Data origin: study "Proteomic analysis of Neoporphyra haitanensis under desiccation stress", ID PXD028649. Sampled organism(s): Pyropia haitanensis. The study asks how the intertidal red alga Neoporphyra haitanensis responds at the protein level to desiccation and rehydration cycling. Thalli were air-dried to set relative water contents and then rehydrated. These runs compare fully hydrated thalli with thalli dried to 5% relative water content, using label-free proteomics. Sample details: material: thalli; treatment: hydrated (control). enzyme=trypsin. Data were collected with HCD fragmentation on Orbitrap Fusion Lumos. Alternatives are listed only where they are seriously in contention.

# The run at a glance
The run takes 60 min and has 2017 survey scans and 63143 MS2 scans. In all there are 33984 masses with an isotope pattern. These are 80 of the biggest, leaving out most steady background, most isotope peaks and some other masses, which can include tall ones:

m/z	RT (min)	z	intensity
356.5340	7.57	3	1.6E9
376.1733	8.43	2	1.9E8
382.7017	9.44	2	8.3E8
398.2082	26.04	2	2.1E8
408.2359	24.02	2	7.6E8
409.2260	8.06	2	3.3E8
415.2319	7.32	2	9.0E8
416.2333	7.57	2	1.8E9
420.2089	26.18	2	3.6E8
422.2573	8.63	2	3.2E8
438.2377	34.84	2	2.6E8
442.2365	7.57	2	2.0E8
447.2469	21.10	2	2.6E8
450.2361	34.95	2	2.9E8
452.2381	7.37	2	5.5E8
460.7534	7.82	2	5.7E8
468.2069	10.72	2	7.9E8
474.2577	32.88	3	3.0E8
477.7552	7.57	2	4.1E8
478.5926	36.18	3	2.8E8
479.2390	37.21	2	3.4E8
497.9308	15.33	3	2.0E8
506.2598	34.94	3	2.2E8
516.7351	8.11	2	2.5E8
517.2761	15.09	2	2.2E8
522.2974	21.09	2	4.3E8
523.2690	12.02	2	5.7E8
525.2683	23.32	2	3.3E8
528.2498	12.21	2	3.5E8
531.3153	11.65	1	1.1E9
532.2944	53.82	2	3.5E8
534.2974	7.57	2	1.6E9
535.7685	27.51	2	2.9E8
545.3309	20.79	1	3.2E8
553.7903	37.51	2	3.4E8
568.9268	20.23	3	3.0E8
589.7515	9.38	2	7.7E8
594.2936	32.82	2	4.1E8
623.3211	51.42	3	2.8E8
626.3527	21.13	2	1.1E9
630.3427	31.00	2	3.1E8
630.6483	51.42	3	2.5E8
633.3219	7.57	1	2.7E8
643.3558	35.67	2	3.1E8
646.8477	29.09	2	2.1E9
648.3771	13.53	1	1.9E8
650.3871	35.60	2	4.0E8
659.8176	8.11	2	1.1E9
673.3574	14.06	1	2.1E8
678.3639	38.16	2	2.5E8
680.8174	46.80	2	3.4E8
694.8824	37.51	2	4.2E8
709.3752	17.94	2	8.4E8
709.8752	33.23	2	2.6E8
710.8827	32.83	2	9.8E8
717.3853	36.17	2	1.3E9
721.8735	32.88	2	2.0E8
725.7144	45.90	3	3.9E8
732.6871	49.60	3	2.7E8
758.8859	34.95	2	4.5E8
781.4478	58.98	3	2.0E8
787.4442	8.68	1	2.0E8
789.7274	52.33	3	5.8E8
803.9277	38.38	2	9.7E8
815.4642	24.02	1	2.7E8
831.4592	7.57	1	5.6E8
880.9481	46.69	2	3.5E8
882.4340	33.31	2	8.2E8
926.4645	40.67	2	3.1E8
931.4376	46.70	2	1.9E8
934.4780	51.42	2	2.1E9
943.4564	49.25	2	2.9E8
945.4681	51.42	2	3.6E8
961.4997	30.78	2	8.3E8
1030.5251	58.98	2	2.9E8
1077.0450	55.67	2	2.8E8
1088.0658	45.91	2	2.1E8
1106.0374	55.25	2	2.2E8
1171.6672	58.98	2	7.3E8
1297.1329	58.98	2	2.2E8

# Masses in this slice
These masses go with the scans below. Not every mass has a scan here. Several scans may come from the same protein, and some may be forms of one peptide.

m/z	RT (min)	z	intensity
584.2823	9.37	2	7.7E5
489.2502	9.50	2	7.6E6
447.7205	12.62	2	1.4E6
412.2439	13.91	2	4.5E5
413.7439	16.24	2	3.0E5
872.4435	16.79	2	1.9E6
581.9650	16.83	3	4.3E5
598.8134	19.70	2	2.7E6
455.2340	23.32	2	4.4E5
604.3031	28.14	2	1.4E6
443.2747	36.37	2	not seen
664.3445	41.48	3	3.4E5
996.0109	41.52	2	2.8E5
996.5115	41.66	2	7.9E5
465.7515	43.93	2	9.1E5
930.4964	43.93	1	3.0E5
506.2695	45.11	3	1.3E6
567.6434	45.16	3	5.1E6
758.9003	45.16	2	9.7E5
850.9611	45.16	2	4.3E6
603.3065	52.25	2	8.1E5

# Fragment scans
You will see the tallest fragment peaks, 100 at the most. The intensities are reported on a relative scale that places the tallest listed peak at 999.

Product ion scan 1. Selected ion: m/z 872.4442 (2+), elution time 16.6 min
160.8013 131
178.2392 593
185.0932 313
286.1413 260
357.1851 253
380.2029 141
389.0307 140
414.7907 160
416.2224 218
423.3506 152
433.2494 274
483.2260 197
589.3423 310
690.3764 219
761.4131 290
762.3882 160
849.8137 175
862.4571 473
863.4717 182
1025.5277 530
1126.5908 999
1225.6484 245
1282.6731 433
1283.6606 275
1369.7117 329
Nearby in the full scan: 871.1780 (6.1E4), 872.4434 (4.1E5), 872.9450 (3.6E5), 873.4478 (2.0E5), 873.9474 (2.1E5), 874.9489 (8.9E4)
First choice: TTTASGVTYTATGVQSAK
Conf.: 0.90
From: Uncharacterized protein (I4F81_005325, A0ACC3BYV8, Pyropia yezoensis)
Annotated peaks:
y7	690.3764
y8	761.4131
y9	862.4571
y10	1025.5277
y11	1126.5908
y12	1225.6484
y13	1282.6731
y14	1369.7117
y16-18^2	762.3882
b2-18	185.0932
b3-18	286.1413

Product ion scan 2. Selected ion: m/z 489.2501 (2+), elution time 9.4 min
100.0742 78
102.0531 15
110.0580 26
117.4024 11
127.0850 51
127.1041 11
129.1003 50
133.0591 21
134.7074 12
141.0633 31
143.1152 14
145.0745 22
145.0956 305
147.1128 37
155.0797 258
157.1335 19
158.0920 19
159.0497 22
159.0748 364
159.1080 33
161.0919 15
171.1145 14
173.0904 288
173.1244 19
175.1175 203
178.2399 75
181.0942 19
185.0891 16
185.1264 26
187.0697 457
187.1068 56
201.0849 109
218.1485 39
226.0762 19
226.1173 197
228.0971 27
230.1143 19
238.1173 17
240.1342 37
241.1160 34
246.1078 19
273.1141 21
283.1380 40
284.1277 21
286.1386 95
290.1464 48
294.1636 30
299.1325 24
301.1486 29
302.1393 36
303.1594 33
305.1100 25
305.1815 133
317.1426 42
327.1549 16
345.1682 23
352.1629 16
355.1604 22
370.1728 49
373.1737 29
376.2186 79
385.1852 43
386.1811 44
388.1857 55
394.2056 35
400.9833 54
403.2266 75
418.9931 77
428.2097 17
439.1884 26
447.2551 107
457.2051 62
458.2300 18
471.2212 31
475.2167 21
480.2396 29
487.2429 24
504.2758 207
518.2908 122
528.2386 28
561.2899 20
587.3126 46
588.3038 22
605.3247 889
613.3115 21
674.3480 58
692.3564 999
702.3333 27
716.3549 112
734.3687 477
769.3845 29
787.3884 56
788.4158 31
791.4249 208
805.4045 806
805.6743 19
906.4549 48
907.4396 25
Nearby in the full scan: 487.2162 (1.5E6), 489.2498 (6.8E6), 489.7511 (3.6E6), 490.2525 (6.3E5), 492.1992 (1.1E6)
First choice: ATAETTLDR
Conf.: 0.99
From: Uncharacterized protein (I4F81_005325, A0ACC3BYV8, Pyropia yezoensis)
Annotated peaks:
y1	175.1175
y2	290.1464
y3	403.2266
y4	504.2758
y5	605.3247
y6	734.3687
y7	805.4045
y8	906.4549
b2	173.0904
b4	373.1737
y1-17	158.0920
y2-17	273.1141
y4-17	487.2429
y5-18	587.3126
y5-17	588.3038
y5-18^2	294.1636
y6-18	716.3549
y7-18	787.3884
y7-18^2	394.2056
b2-18	155.0797
b3-18	226.1173
b4-18	355.1604
a2	145.0956
p-18^2	480.2396
internal-AE	201.0849

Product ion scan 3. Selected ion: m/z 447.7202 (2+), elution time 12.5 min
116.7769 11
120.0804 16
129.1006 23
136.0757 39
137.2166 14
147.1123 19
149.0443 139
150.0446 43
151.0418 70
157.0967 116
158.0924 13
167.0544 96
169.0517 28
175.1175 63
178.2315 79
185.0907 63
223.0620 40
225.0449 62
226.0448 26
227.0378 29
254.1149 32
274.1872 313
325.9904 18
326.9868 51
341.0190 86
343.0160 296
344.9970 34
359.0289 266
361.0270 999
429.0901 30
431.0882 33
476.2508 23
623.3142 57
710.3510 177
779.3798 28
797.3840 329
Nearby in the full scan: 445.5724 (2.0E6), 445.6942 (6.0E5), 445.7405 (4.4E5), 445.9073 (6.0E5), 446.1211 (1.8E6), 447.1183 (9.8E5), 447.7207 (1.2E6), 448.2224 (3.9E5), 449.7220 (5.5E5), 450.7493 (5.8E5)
First choice: PSSFSDVR
Conf.: 0.99
From: Uncharacterized protein (I4F81_007546, A0ACC3C4V4, Pyropia yezoensis)
Annotated peaks:
y1	175.1175
y2	274.1872
y4	476.2508
y5	623.3142
y6	710.3510
y7	797.3840
b2	185.0907
y1-17	158.0924
y7-18	779.3798
b3-18	254.1149
a2	157.0967
imm F	120.0804

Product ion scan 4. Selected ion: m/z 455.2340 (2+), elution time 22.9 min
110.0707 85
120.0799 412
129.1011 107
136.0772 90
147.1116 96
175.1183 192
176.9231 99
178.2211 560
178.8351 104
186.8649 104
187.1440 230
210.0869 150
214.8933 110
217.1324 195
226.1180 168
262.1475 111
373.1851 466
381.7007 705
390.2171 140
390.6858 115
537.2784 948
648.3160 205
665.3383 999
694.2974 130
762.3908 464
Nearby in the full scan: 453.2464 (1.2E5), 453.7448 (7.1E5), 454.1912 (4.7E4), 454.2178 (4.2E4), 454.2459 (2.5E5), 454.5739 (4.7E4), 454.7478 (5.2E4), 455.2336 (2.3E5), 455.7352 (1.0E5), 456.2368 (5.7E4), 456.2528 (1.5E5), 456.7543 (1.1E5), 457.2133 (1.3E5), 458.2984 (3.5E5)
First choice: FPQFQSR
Conf.: 0.99
From: Uncharacterized protein (I4F81_002290, A0ACC3BNZ1, Pyropia yezoensis)
Annotated peaks:
y1	175.1183
y2	262.1475
y3	390.2171
y4	537.2784
y5	665.3383
y6	762.3908
y6^2	381.7007
b3	373.1851
b5	648.3160
a2	217.1324
internal-PQ	226.1180
imm F	120.0799

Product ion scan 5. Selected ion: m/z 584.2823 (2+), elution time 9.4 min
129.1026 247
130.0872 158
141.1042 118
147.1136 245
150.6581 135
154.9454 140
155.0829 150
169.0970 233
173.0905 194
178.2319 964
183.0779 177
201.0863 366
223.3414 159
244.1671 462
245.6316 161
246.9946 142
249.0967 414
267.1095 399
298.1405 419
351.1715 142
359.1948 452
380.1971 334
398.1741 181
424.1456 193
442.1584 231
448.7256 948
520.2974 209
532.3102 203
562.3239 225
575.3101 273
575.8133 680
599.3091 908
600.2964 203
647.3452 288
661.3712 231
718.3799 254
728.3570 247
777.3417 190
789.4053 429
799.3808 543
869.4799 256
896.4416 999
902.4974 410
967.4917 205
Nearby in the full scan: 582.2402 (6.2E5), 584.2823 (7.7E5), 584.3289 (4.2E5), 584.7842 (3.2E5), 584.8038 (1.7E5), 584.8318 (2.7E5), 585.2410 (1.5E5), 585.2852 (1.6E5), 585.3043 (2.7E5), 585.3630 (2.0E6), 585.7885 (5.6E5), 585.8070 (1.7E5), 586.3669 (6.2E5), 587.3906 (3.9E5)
First choice: EAAPAEPEEPK
Conf.: 0.99
From: Uncharacterized protein (I4F81_007546, A0ACC3C4V4, Pyropia yezoensis)
Annotated peaks:
y1	147.1136
y2	244.1671
y5	599.3091
y6	728.3570
y7	799.3808
y8	896.4416
y8^2	448.7256
y9	967.4917
b2	201.0863
y1-18	129.1026
y1-17	130.0872
b2-18	183.0779
b4-18	351.1715
b8-18	777.3417
a2	173.0905
internal-PAE	298.1405

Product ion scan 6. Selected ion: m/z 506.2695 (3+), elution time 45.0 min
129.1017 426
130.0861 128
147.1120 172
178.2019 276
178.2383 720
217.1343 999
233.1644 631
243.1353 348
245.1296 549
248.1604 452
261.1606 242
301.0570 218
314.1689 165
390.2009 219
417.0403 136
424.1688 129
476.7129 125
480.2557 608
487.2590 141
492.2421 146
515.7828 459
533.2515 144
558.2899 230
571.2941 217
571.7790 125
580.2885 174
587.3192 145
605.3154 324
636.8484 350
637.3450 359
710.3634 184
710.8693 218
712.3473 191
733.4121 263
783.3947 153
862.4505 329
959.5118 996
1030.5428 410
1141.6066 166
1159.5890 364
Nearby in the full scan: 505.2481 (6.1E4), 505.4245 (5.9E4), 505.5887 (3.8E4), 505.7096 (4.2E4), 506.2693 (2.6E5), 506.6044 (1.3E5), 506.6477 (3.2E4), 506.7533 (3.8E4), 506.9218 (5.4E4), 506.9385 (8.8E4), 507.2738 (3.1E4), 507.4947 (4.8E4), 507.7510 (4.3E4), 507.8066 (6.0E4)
First choice: PFLEAPEKLDETK
Conf.: 0.99
From: Uncharacterized protein (I4F81_002723, A0ACC3BQ75, Pyropia yezoensis)
Annotated peaks:
y1	147.1120
y2	248.1604
y5	605.3154
y6	733.4121
y7	862.4505
y8	959.5118
y8^2	480.2557
y9	1030.5428
y9^2	515.7828
y10	1159.5890
y10^2	580.2885
y11^2	636.8484
y12^2	710.3634
b2	245.1296
b4	487.2590
b5	558.2899
y1-18	129.1017
y1-17	130.0861
y10-18^2	571.2941
y10-17^2	571.7790
b6-18	637.3450
a2	217.1343
internal-FL-28	233.1644
internal-LE	243.1353
internal-FL	261.1606
internal-LEA	314.1689
internal-FLE	390.2009
internal-PEKLDE	712.3473
y12^2 M+1	710.8693

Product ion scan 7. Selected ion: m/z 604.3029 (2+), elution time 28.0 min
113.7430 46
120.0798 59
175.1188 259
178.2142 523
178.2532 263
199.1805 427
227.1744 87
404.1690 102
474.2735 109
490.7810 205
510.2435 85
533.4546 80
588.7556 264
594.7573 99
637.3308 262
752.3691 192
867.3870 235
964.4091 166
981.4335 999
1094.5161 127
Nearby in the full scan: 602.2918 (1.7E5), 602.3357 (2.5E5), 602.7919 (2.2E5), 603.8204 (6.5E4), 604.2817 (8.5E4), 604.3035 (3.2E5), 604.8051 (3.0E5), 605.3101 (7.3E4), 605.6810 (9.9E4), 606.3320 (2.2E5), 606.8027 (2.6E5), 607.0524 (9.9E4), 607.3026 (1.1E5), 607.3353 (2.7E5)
First choice: LLNDDYIADR
Conf.: 0.99
From: Uncharacterized protein (I4F81_005325, A0ACC3BYV8, Pyropia yezoensis)
Annotated peaks:
y1	175.1188
y4	474.2735
y5	637.3308
y6	752.3691
y7	867.3870
y8	981.4335
y9	1094.5161
b2	227.1744
y8-17	964.4091
a2	199.1805

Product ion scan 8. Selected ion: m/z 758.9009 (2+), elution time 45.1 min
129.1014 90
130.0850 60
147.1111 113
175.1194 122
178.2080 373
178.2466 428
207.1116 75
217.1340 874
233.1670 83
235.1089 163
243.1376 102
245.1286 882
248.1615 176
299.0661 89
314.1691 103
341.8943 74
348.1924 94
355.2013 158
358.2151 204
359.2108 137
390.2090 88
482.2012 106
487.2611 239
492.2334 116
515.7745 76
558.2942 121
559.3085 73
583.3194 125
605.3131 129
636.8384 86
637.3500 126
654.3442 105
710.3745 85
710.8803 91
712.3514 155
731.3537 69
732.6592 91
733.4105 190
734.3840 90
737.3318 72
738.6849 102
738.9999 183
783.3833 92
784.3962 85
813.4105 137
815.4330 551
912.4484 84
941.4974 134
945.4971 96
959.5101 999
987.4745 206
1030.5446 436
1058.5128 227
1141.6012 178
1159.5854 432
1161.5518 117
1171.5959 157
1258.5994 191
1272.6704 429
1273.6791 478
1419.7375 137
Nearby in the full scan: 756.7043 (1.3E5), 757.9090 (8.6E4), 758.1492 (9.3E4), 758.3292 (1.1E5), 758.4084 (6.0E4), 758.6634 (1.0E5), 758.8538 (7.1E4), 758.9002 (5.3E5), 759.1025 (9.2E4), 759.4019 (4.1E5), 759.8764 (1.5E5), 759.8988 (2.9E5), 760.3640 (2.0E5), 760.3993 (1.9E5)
Same neutral mass as scan 6, in a different charge state and at about the same time. Shared peaks include that scan's y5, y6, y8, y9, y9^2, y10, y11^2 and y12^2.
First choice: PFLEAPEKLDETK
Conf.: 0.99
From: Uncharacterized protein (I4F81_002723, A0ACC3BQ75, Pyropia yezoensis)
Annotated peaks:
y1	147.1111
y2	248.1615
y4	492.2334
y5	605.3131
y6	733.4105
y8	959.5101
y9	1030.5446
y9^2	515.7745
y10	1159.5854
y11	1272.6704
y11^2	636.8384
y12	1419.7375
y12^2	710.3745
b2	245.1286
b3	358.2151
b4	487.2611
b5	558.2942
b7	784.3962
y1-18	129.1014
y1-17	130.0850
y8-18	941.4974
a2	217.1340
internal-LEA	314.1691
internal-PEK	355.2013
internal-PEKLDE	712.3514
y12^2 M+1	710.8803
y11 M+1	1273.6791

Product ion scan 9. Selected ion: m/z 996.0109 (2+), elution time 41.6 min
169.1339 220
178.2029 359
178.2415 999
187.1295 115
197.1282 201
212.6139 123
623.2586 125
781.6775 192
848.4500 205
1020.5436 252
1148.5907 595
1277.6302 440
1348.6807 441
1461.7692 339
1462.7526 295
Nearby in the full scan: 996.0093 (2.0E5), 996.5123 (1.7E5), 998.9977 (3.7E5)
First choice: FDAPVLAEGATAGTETSVVR
Conf.: 0.90
From: Uncharacterized protein (I4F81_002158, A0ACC3BNJ2, Pyropia yezoensis)
Annotated peaks:
y8	848.4500
y10	1020.5436
y12	1148.5907
y13	1277.6302
y14	1348.6807
y15	1461.7692
internal-PV-28	169.1339
internal-PV	197.1282

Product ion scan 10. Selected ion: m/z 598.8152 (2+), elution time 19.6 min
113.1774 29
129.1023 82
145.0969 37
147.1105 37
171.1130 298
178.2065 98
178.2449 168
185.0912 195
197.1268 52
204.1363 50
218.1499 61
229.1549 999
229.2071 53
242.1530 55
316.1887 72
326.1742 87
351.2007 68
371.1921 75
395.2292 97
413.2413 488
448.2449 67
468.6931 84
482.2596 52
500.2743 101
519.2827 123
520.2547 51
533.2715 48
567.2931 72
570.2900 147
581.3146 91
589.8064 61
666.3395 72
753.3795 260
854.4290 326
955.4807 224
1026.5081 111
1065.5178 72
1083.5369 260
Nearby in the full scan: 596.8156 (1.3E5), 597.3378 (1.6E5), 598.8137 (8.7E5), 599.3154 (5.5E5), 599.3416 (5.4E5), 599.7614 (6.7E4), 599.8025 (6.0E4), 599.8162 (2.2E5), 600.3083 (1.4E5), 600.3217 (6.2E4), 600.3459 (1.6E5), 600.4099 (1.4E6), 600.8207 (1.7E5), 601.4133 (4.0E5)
First choice: LGATTSFATEAK
Conf.: 0.99
From: Uncharacterized protein (I4F81_005325, A0ACC3BYV8, Pyropia yezoensis)
Annotated peaks:
y1	147.1105
y2	218.1499
y4	448.2449
y5	519.2827
y6	666.3395
y7	753.3795
y8	854.4290
y9	955.4807
y10	1026.5081
y11	1083.5369
b2	171.1130
b3	242.1530
y1-18	129.1023
y11-18	1065.5178
y11-18^2	533.2715
p-18^2	589.8064

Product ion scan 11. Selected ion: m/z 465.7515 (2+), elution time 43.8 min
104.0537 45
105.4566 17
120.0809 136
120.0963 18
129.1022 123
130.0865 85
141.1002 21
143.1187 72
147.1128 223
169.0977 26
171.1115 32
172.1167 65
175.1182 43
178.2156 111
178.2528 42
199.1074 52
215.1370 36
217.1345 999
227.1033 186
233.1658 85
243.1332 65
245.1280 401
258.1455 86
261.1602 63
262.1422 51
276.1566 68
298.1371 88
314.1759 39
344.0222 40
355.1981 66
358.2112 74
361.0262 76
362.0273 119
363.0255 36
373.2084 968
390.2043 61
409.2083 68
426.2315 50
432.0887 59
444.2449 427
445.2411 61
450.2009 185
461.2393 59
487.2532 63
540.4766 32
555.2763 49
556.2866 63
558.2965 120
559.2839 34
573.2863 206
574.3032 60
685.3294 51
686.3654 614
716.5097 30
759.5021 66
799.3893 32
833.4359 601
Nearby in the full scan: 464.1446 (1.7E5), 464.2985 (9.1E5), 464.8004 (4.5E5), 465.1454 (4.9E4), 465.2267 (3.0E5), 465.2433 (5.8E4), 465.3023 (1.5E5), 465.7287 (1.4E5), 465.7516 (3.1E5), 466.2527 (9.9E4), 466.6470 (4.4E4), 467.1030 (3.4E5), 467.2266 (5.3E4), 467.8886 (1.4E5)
Compared with scan 6, the neutral mass is about 586.30 Da lighter. Shared peaks include that scan's b2, b4, b5 and y1. Shifted by that mass: that scan's y7 to 276.1566 (y2 here), y8 to 373.2084 (y3 here), y9 to 444.2449 (y4 here), y10 to 573.2863 (y5 here).
First choice: PFLEAPEK
Conf.: 0.99
From: Uncharacterized protein (I4F81_002723, A0ACC3BQ75, Pyropia yezoensis)
Annotated peaks:
y1	147.1128
y2	276.1566
y3	373.2084
y4	444.2449
y5	573.2863
y6	686.3654
y7	833.4359
b2	245.1280
b3	358.2112
b4	487.2532
b5	558.2965
y1-18	129.1022
y1-17	130.0865
y2-18	258.1455
y3-18	355.1981
y4-18	426.2315
y5-18	555.2763
a2	217.1345
internal-AP-28	141.1002
internal-AP	169.0977
internal-PE-28	199.1074
internal-LE-28	215.1370
internal-PE	227.1033
internal-FL-28	233.1658
internal-LE	243.1332
internal-FL	261.1602
internal-EAP	298.1371
internal-FLE	390.2043
internal-FLEA	461.2393
imm F	120.0809

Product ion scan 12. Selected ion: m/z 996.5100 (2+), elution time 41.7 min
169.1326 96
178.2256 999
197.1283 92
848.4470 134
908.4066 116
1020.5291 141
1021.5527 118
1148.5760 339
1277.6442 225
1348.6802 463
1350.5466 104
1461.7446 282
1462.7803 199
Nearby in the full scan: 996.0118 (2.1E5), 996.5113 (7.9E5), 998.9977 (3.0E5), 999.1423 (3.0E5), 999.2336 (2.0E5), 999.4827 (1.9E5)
First choice: FDAPVLAEGATAGTETSVVR picked at isotope +1
Conf.: 0.90
From: Uncharacterized protein (I4F81_002158, A0ACC3BNJ2, Pyropia yezoensis)
Annotated peaks:
y8	848.4470
y10	1020.5291
y12	1148.5760
y13	1277.6442
y14	1348.6802
y15	1461.7446
internal-PV-28	169.1326
internal-PV	197.1283

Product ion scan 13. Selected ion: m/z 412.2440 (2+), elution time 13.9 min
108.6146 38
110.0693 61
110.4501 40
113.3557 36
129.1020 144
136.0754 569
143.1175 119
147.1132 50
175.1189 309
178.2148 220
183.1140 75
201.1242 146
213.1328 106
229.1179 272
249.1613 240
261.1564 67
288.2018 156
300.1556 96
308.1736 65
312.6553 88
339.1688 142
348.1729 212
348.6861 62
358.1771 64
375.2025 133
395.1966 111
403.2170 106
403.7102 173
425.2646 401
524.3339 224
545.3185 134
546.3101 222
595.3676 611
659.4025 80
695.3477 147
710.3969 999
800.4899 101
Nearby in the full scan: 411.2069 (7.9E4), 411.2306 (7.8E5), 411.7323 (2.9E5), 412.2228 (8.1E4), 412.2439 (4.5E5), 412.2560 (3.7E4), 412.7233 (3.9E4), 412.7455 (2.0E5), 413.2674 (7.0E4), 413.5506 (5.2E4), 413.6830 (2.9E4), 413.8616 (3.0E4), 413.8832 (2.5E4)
First choice: IDAVHLR
Conf.: 0.99
From: Uncharacterized protein (I4F81_002290, A0ACC3BNZ1, Pyropia yezoensis)
Annotated peaks:
y1	175.1189
y2	288.2018
y3	425.2646
y4	524.3339
y5	595.3676
y6	710.3969
b2	229.1179
b3	300.1556
a2	201.1242
internal-AVH	308.1736
imm H	110.0693

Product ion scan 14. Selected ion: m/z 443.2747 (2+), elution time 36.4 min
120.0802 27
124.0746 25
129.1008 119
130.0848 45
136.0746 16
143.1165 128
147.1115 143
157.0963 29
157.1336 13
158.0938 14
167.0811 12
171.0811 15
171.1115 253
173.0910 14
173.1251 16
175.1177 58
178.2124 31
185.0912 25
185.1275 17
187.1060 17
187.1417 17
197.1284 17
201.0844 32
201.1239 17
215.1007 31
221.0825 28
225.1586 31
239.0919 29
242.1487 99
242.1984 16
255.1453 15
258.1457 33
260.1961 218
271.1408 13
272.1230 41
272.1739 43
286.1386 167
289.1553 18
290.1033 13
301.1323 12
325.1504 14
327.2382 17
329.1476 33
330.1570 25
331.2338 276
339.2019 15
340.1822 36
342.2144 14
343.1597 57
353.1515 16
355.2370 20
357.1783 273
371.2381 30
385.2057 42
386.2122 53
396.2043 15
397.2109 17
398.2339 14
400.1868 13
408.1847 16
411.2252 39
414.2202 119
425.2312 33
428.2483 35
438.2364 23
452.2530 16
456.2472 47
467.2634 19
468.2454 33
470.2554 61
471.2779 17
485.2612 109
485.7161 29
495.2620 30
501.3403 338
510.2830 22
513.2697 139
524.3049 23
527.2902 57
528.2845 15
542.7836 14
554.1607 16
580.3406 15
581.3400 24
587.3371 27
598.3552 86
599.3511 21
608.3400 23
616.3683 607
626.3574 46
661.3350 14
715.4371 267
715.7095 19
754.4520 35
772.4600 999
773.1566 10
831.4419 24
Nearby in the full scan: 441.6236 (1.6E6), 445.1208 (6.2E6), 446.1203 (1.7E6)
First choice: LGVDGLALK
Conf.: 0.99
From: Uncharacterized protein (I4F81_005325, A0ACC3BYV8, Pyropia yezoensis)
Annotated peaks:
y1	147.1115
y2	260.1961
y3	331.2338
y5	501.3403
y6	616.3683
y7	715.4371
y8	772.4600
b2	171.1115
b4	385.2057
b7	626.3574
y1-18	129.1008
y1-17	130.0848
y6-18	598.3552
y6-17	599.3511
y8-18	754.4520
b7-18	608.3400
a2	143.1165
internal-GV	157.0963
internal-LA-28	157.1336
internal-LA	185.1275
internal-VD-28	187.1060
internal-VD	215.1007
internal-GLA	242.1487
internal-GVD	272.1230
internal-DGL	286.1386
internal-GVDG	329.1476
internal-GLAL	355.2370
internal-DGLA	357.1783

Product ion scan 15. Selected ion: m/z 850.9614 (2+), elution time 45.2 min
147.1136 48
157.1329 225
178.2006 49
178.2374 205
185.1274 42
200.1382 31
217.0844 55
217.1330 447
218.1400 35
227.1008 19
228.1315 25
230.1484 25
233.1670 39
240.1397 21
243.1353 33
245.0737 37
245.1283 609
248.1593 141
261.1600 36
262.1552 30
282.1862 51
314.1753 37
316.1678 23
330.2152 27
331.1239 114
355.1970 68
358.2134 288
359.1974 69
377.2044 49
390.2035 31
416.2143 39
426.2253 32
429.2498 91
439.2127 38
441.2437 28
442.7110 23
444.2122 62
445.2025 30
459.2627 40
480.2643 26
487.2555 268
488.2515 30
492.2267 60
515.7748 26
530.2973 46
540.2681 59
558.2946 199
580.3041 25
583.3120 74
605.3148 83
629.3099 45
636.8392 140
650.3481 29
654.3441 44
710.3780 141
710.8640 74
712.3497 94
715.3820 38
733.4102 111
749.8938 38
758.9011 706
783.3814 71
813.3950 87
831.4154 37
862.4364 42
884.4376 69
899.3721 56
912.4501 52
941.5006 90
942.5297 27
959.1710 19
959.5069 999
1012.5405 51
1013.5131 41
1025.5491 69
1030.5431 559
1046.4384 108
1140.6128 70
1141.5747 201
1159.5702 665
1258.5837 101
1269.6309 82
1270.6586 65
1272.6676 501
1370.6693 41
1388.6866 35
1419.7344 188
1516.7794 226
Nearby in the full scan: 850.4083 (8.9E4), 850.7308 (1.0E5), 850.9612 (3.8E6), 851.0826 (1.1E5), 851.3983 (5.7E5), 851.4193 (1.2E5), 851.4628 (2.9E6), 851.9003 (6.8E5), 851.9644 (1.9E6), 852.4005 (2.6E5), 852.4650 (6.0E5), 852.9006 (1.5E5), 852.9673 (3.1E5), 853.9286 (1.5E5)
Relative to scan 8, the neutral mass is about 184.12 Da heavier. The two peak together, so the shorter may have broken off the longer in the ion source. Shared peaks include scan 8's y8, y9, y9^2, y10, y11, y11^2, y12 and y12^2. Moved by the same mass: that scan's b2 to 429.2498 (b4 here).
First choice: AIPFLEAPEKLDETK
Conf.: 0.99
From: Uncharacterized protein (I4F81_002723, A0ACC3BQ75, Pyropia yezoensis)
Annotated peaks:
y1	147.1136
y2	248.1593
y3	377.2044
y4	492.2267
y5	605.3148
y6	733.4102
y7	862.4364
y8	959.5069
y8^2	480.2643
y9	1030.5431
y9^2	515.7748
y10	1159.5702
y10^2	580.3041
y11	1272.6676
y11^2	636.8392
y12	1419.7344
y12^2	710.3780
y13	1516.7794
y13^2	758.9011
b2	185.1274
b3	282.1862
b4	429.2498
y2-18	230.1484
y3-18	359.1974
y8-18	941.5006
y9-18	1012.5405
y9-17	1013.5131
y10-18	1141.5747
y13-18^2	749.8938
b12-17^2	654.3441
a2	157.1329
internal-PF-28	217.1330
internal-PE	227.1008
internal-FL-28	233.1670
internal-LE	243.1353
internal-PF	245.1283
internal-FL	261.1600
internal-PEK	355.1970
internal-IPF	358.2134
internal-FLE	390.2035
internal-PFLE	487.2555
internal-PFLEA	558.2946
internal-PEKLD	583.3120
internal-PEKLDE	712.3497

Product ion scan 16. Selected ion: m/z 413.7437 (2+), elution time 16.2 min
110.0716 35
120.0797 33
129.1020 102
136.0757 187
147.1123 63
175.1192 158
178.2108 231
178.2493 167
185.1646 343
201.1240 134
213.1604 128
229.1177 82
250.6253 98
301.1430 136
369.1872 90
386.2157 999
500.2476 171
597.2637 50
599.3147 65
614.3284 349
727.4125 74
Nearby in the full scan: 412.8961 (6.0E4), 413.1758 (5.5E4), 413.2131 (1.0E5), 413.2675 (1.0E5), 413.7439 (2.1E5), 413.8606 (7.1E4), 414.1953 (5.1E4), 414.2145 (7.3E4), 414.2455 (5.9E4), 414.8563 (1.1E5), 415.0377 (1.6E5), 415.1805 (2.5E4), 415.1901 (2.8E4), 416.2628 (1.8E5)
First choice: VLIDPNR
Conf.: 0.90
From: Uncharacterized protein (I4F81_002158, A0ACC3BNJ2, Pyropia yezoensis)
Annotated peaks:
y1	175.1192
y3	386.2157
y5	614.3284
y6	727.4125
b2	213.1604
y3-17	369.1872
a2	185.1646
internal-ID-28	201.1240
internal-ID	229.1177

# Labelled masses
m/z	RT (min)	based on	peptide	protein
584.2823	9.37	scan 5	EAAPAEPEEPK	Uncharacterized protein (A0ACC3C4V4)
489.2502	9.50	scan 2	ATAETTLDR	Uncharacterized protein (A0ACC3BYV8)
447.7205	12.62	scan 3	PSSFSDVR	Uncharacterized protein (A0ACC3C4V4)
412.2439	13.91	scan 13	IDAVHLR	Uncharacterized protein (A0ACC3BNZ1)
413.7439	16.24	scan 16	VLIDPNR	Uncharacterized protein (A0ACC3BNJ2)
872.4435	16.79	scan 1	TTTASGVTYTATGVQSAK	Uncharacterized protein (A0ACC3BYV8)
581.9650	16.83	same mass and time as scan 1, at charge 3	TTTASGVTYTATGVQSAK	Uncharacterized protein (A0ACC3BYV8)
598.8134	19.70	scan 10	LGATTSFATEAK	Uncharacterized protein (A0ACC3BYV8)
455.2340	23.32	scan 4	FPQFQSR	Uncharacterized protein (A0ACC3BNZ1)
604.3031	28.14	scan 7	LLNDDYIADR	Uncharacterized protein (A0ACC3BYV8)
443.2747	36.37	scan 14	LGVDGLALK	Uncharacterized protein (A0ACC3BYV8)
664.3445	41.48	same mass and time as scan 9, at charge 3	FDAPVLAEGATAGTETSVVR	Uncharacterized protein (A0ACC3BNJ2)
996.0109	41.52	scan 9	FDAPVLAEGATAGTETSVVR	Uncharacterized protein (A0ACC3BNJ2)
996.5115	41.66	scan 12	FDAPVLAEGATAGTETSVVR picked at isotope +1	Uncharacterized protein (A0ACC3BNJ2)
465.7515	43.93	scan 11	PFLEAPEK	Uncharacterized protein (A0ACC3BQ75)
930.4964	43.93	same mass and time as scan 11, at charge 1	PFLEAPEK	Uncharacterized protein (A0ACC3BQ75)
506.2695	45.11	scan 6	PFLEAPEKLDETK	Uncharacterized protein (A0ACC3BQ75)
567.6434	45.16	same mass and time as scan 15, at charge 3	AIPFLEAPEKLDETK	Uncharacterized protein (A0ACC3BQ75)
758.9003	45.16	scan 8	PFLEAPEKLDETK	Uncharacterized protein (A0ACC3BQ75)
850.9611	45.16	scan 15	AIPFLEAPEKLDETK	Uncharacterized protein (A0ACC3BQ75)
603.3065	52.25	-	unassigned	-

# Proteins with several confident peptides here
- Scans 1, 2, 7, 10 and 14: 5 peptides of Uncharacterized protein (I4F81_005325, A0ACC3BYV8, Pyropia yezoensis). These scans cover residues 15-24, 30-47, 76-93 and 143-154 of its 276 residues.
- Scans 3 and 5: 2 peptides of Uncharacterized protein (I4F81_007546, A0ACC3C4V4, Pyropia yezoensis). These scans cover residues 115-122 and 246-256 of its 483 residues.
- Scans 4 and 13: 2 peptides of Uncharacterized protein (I4F81_002290, A0ACC3BNZ1, Pyropia yezoensis). These scans cover residues 354-360 and 434-440 of its 447 residues.
- Scans 6, 8, 11 and 15: 3 peptides of Uncharacterized protein (I4F81_002723, A0ACC3BQ75, Pyropia yezoensis). These scans cover residues 39-53 of its 200 residues.
- Scans 9, 12 and 16: 2 peptides of Uncharacterized protein (I4F81_002158, A0ACC3BNJ2, Pyropia yezoensis). These scans cover residues 121-127 and 200-219 of its 769 residues.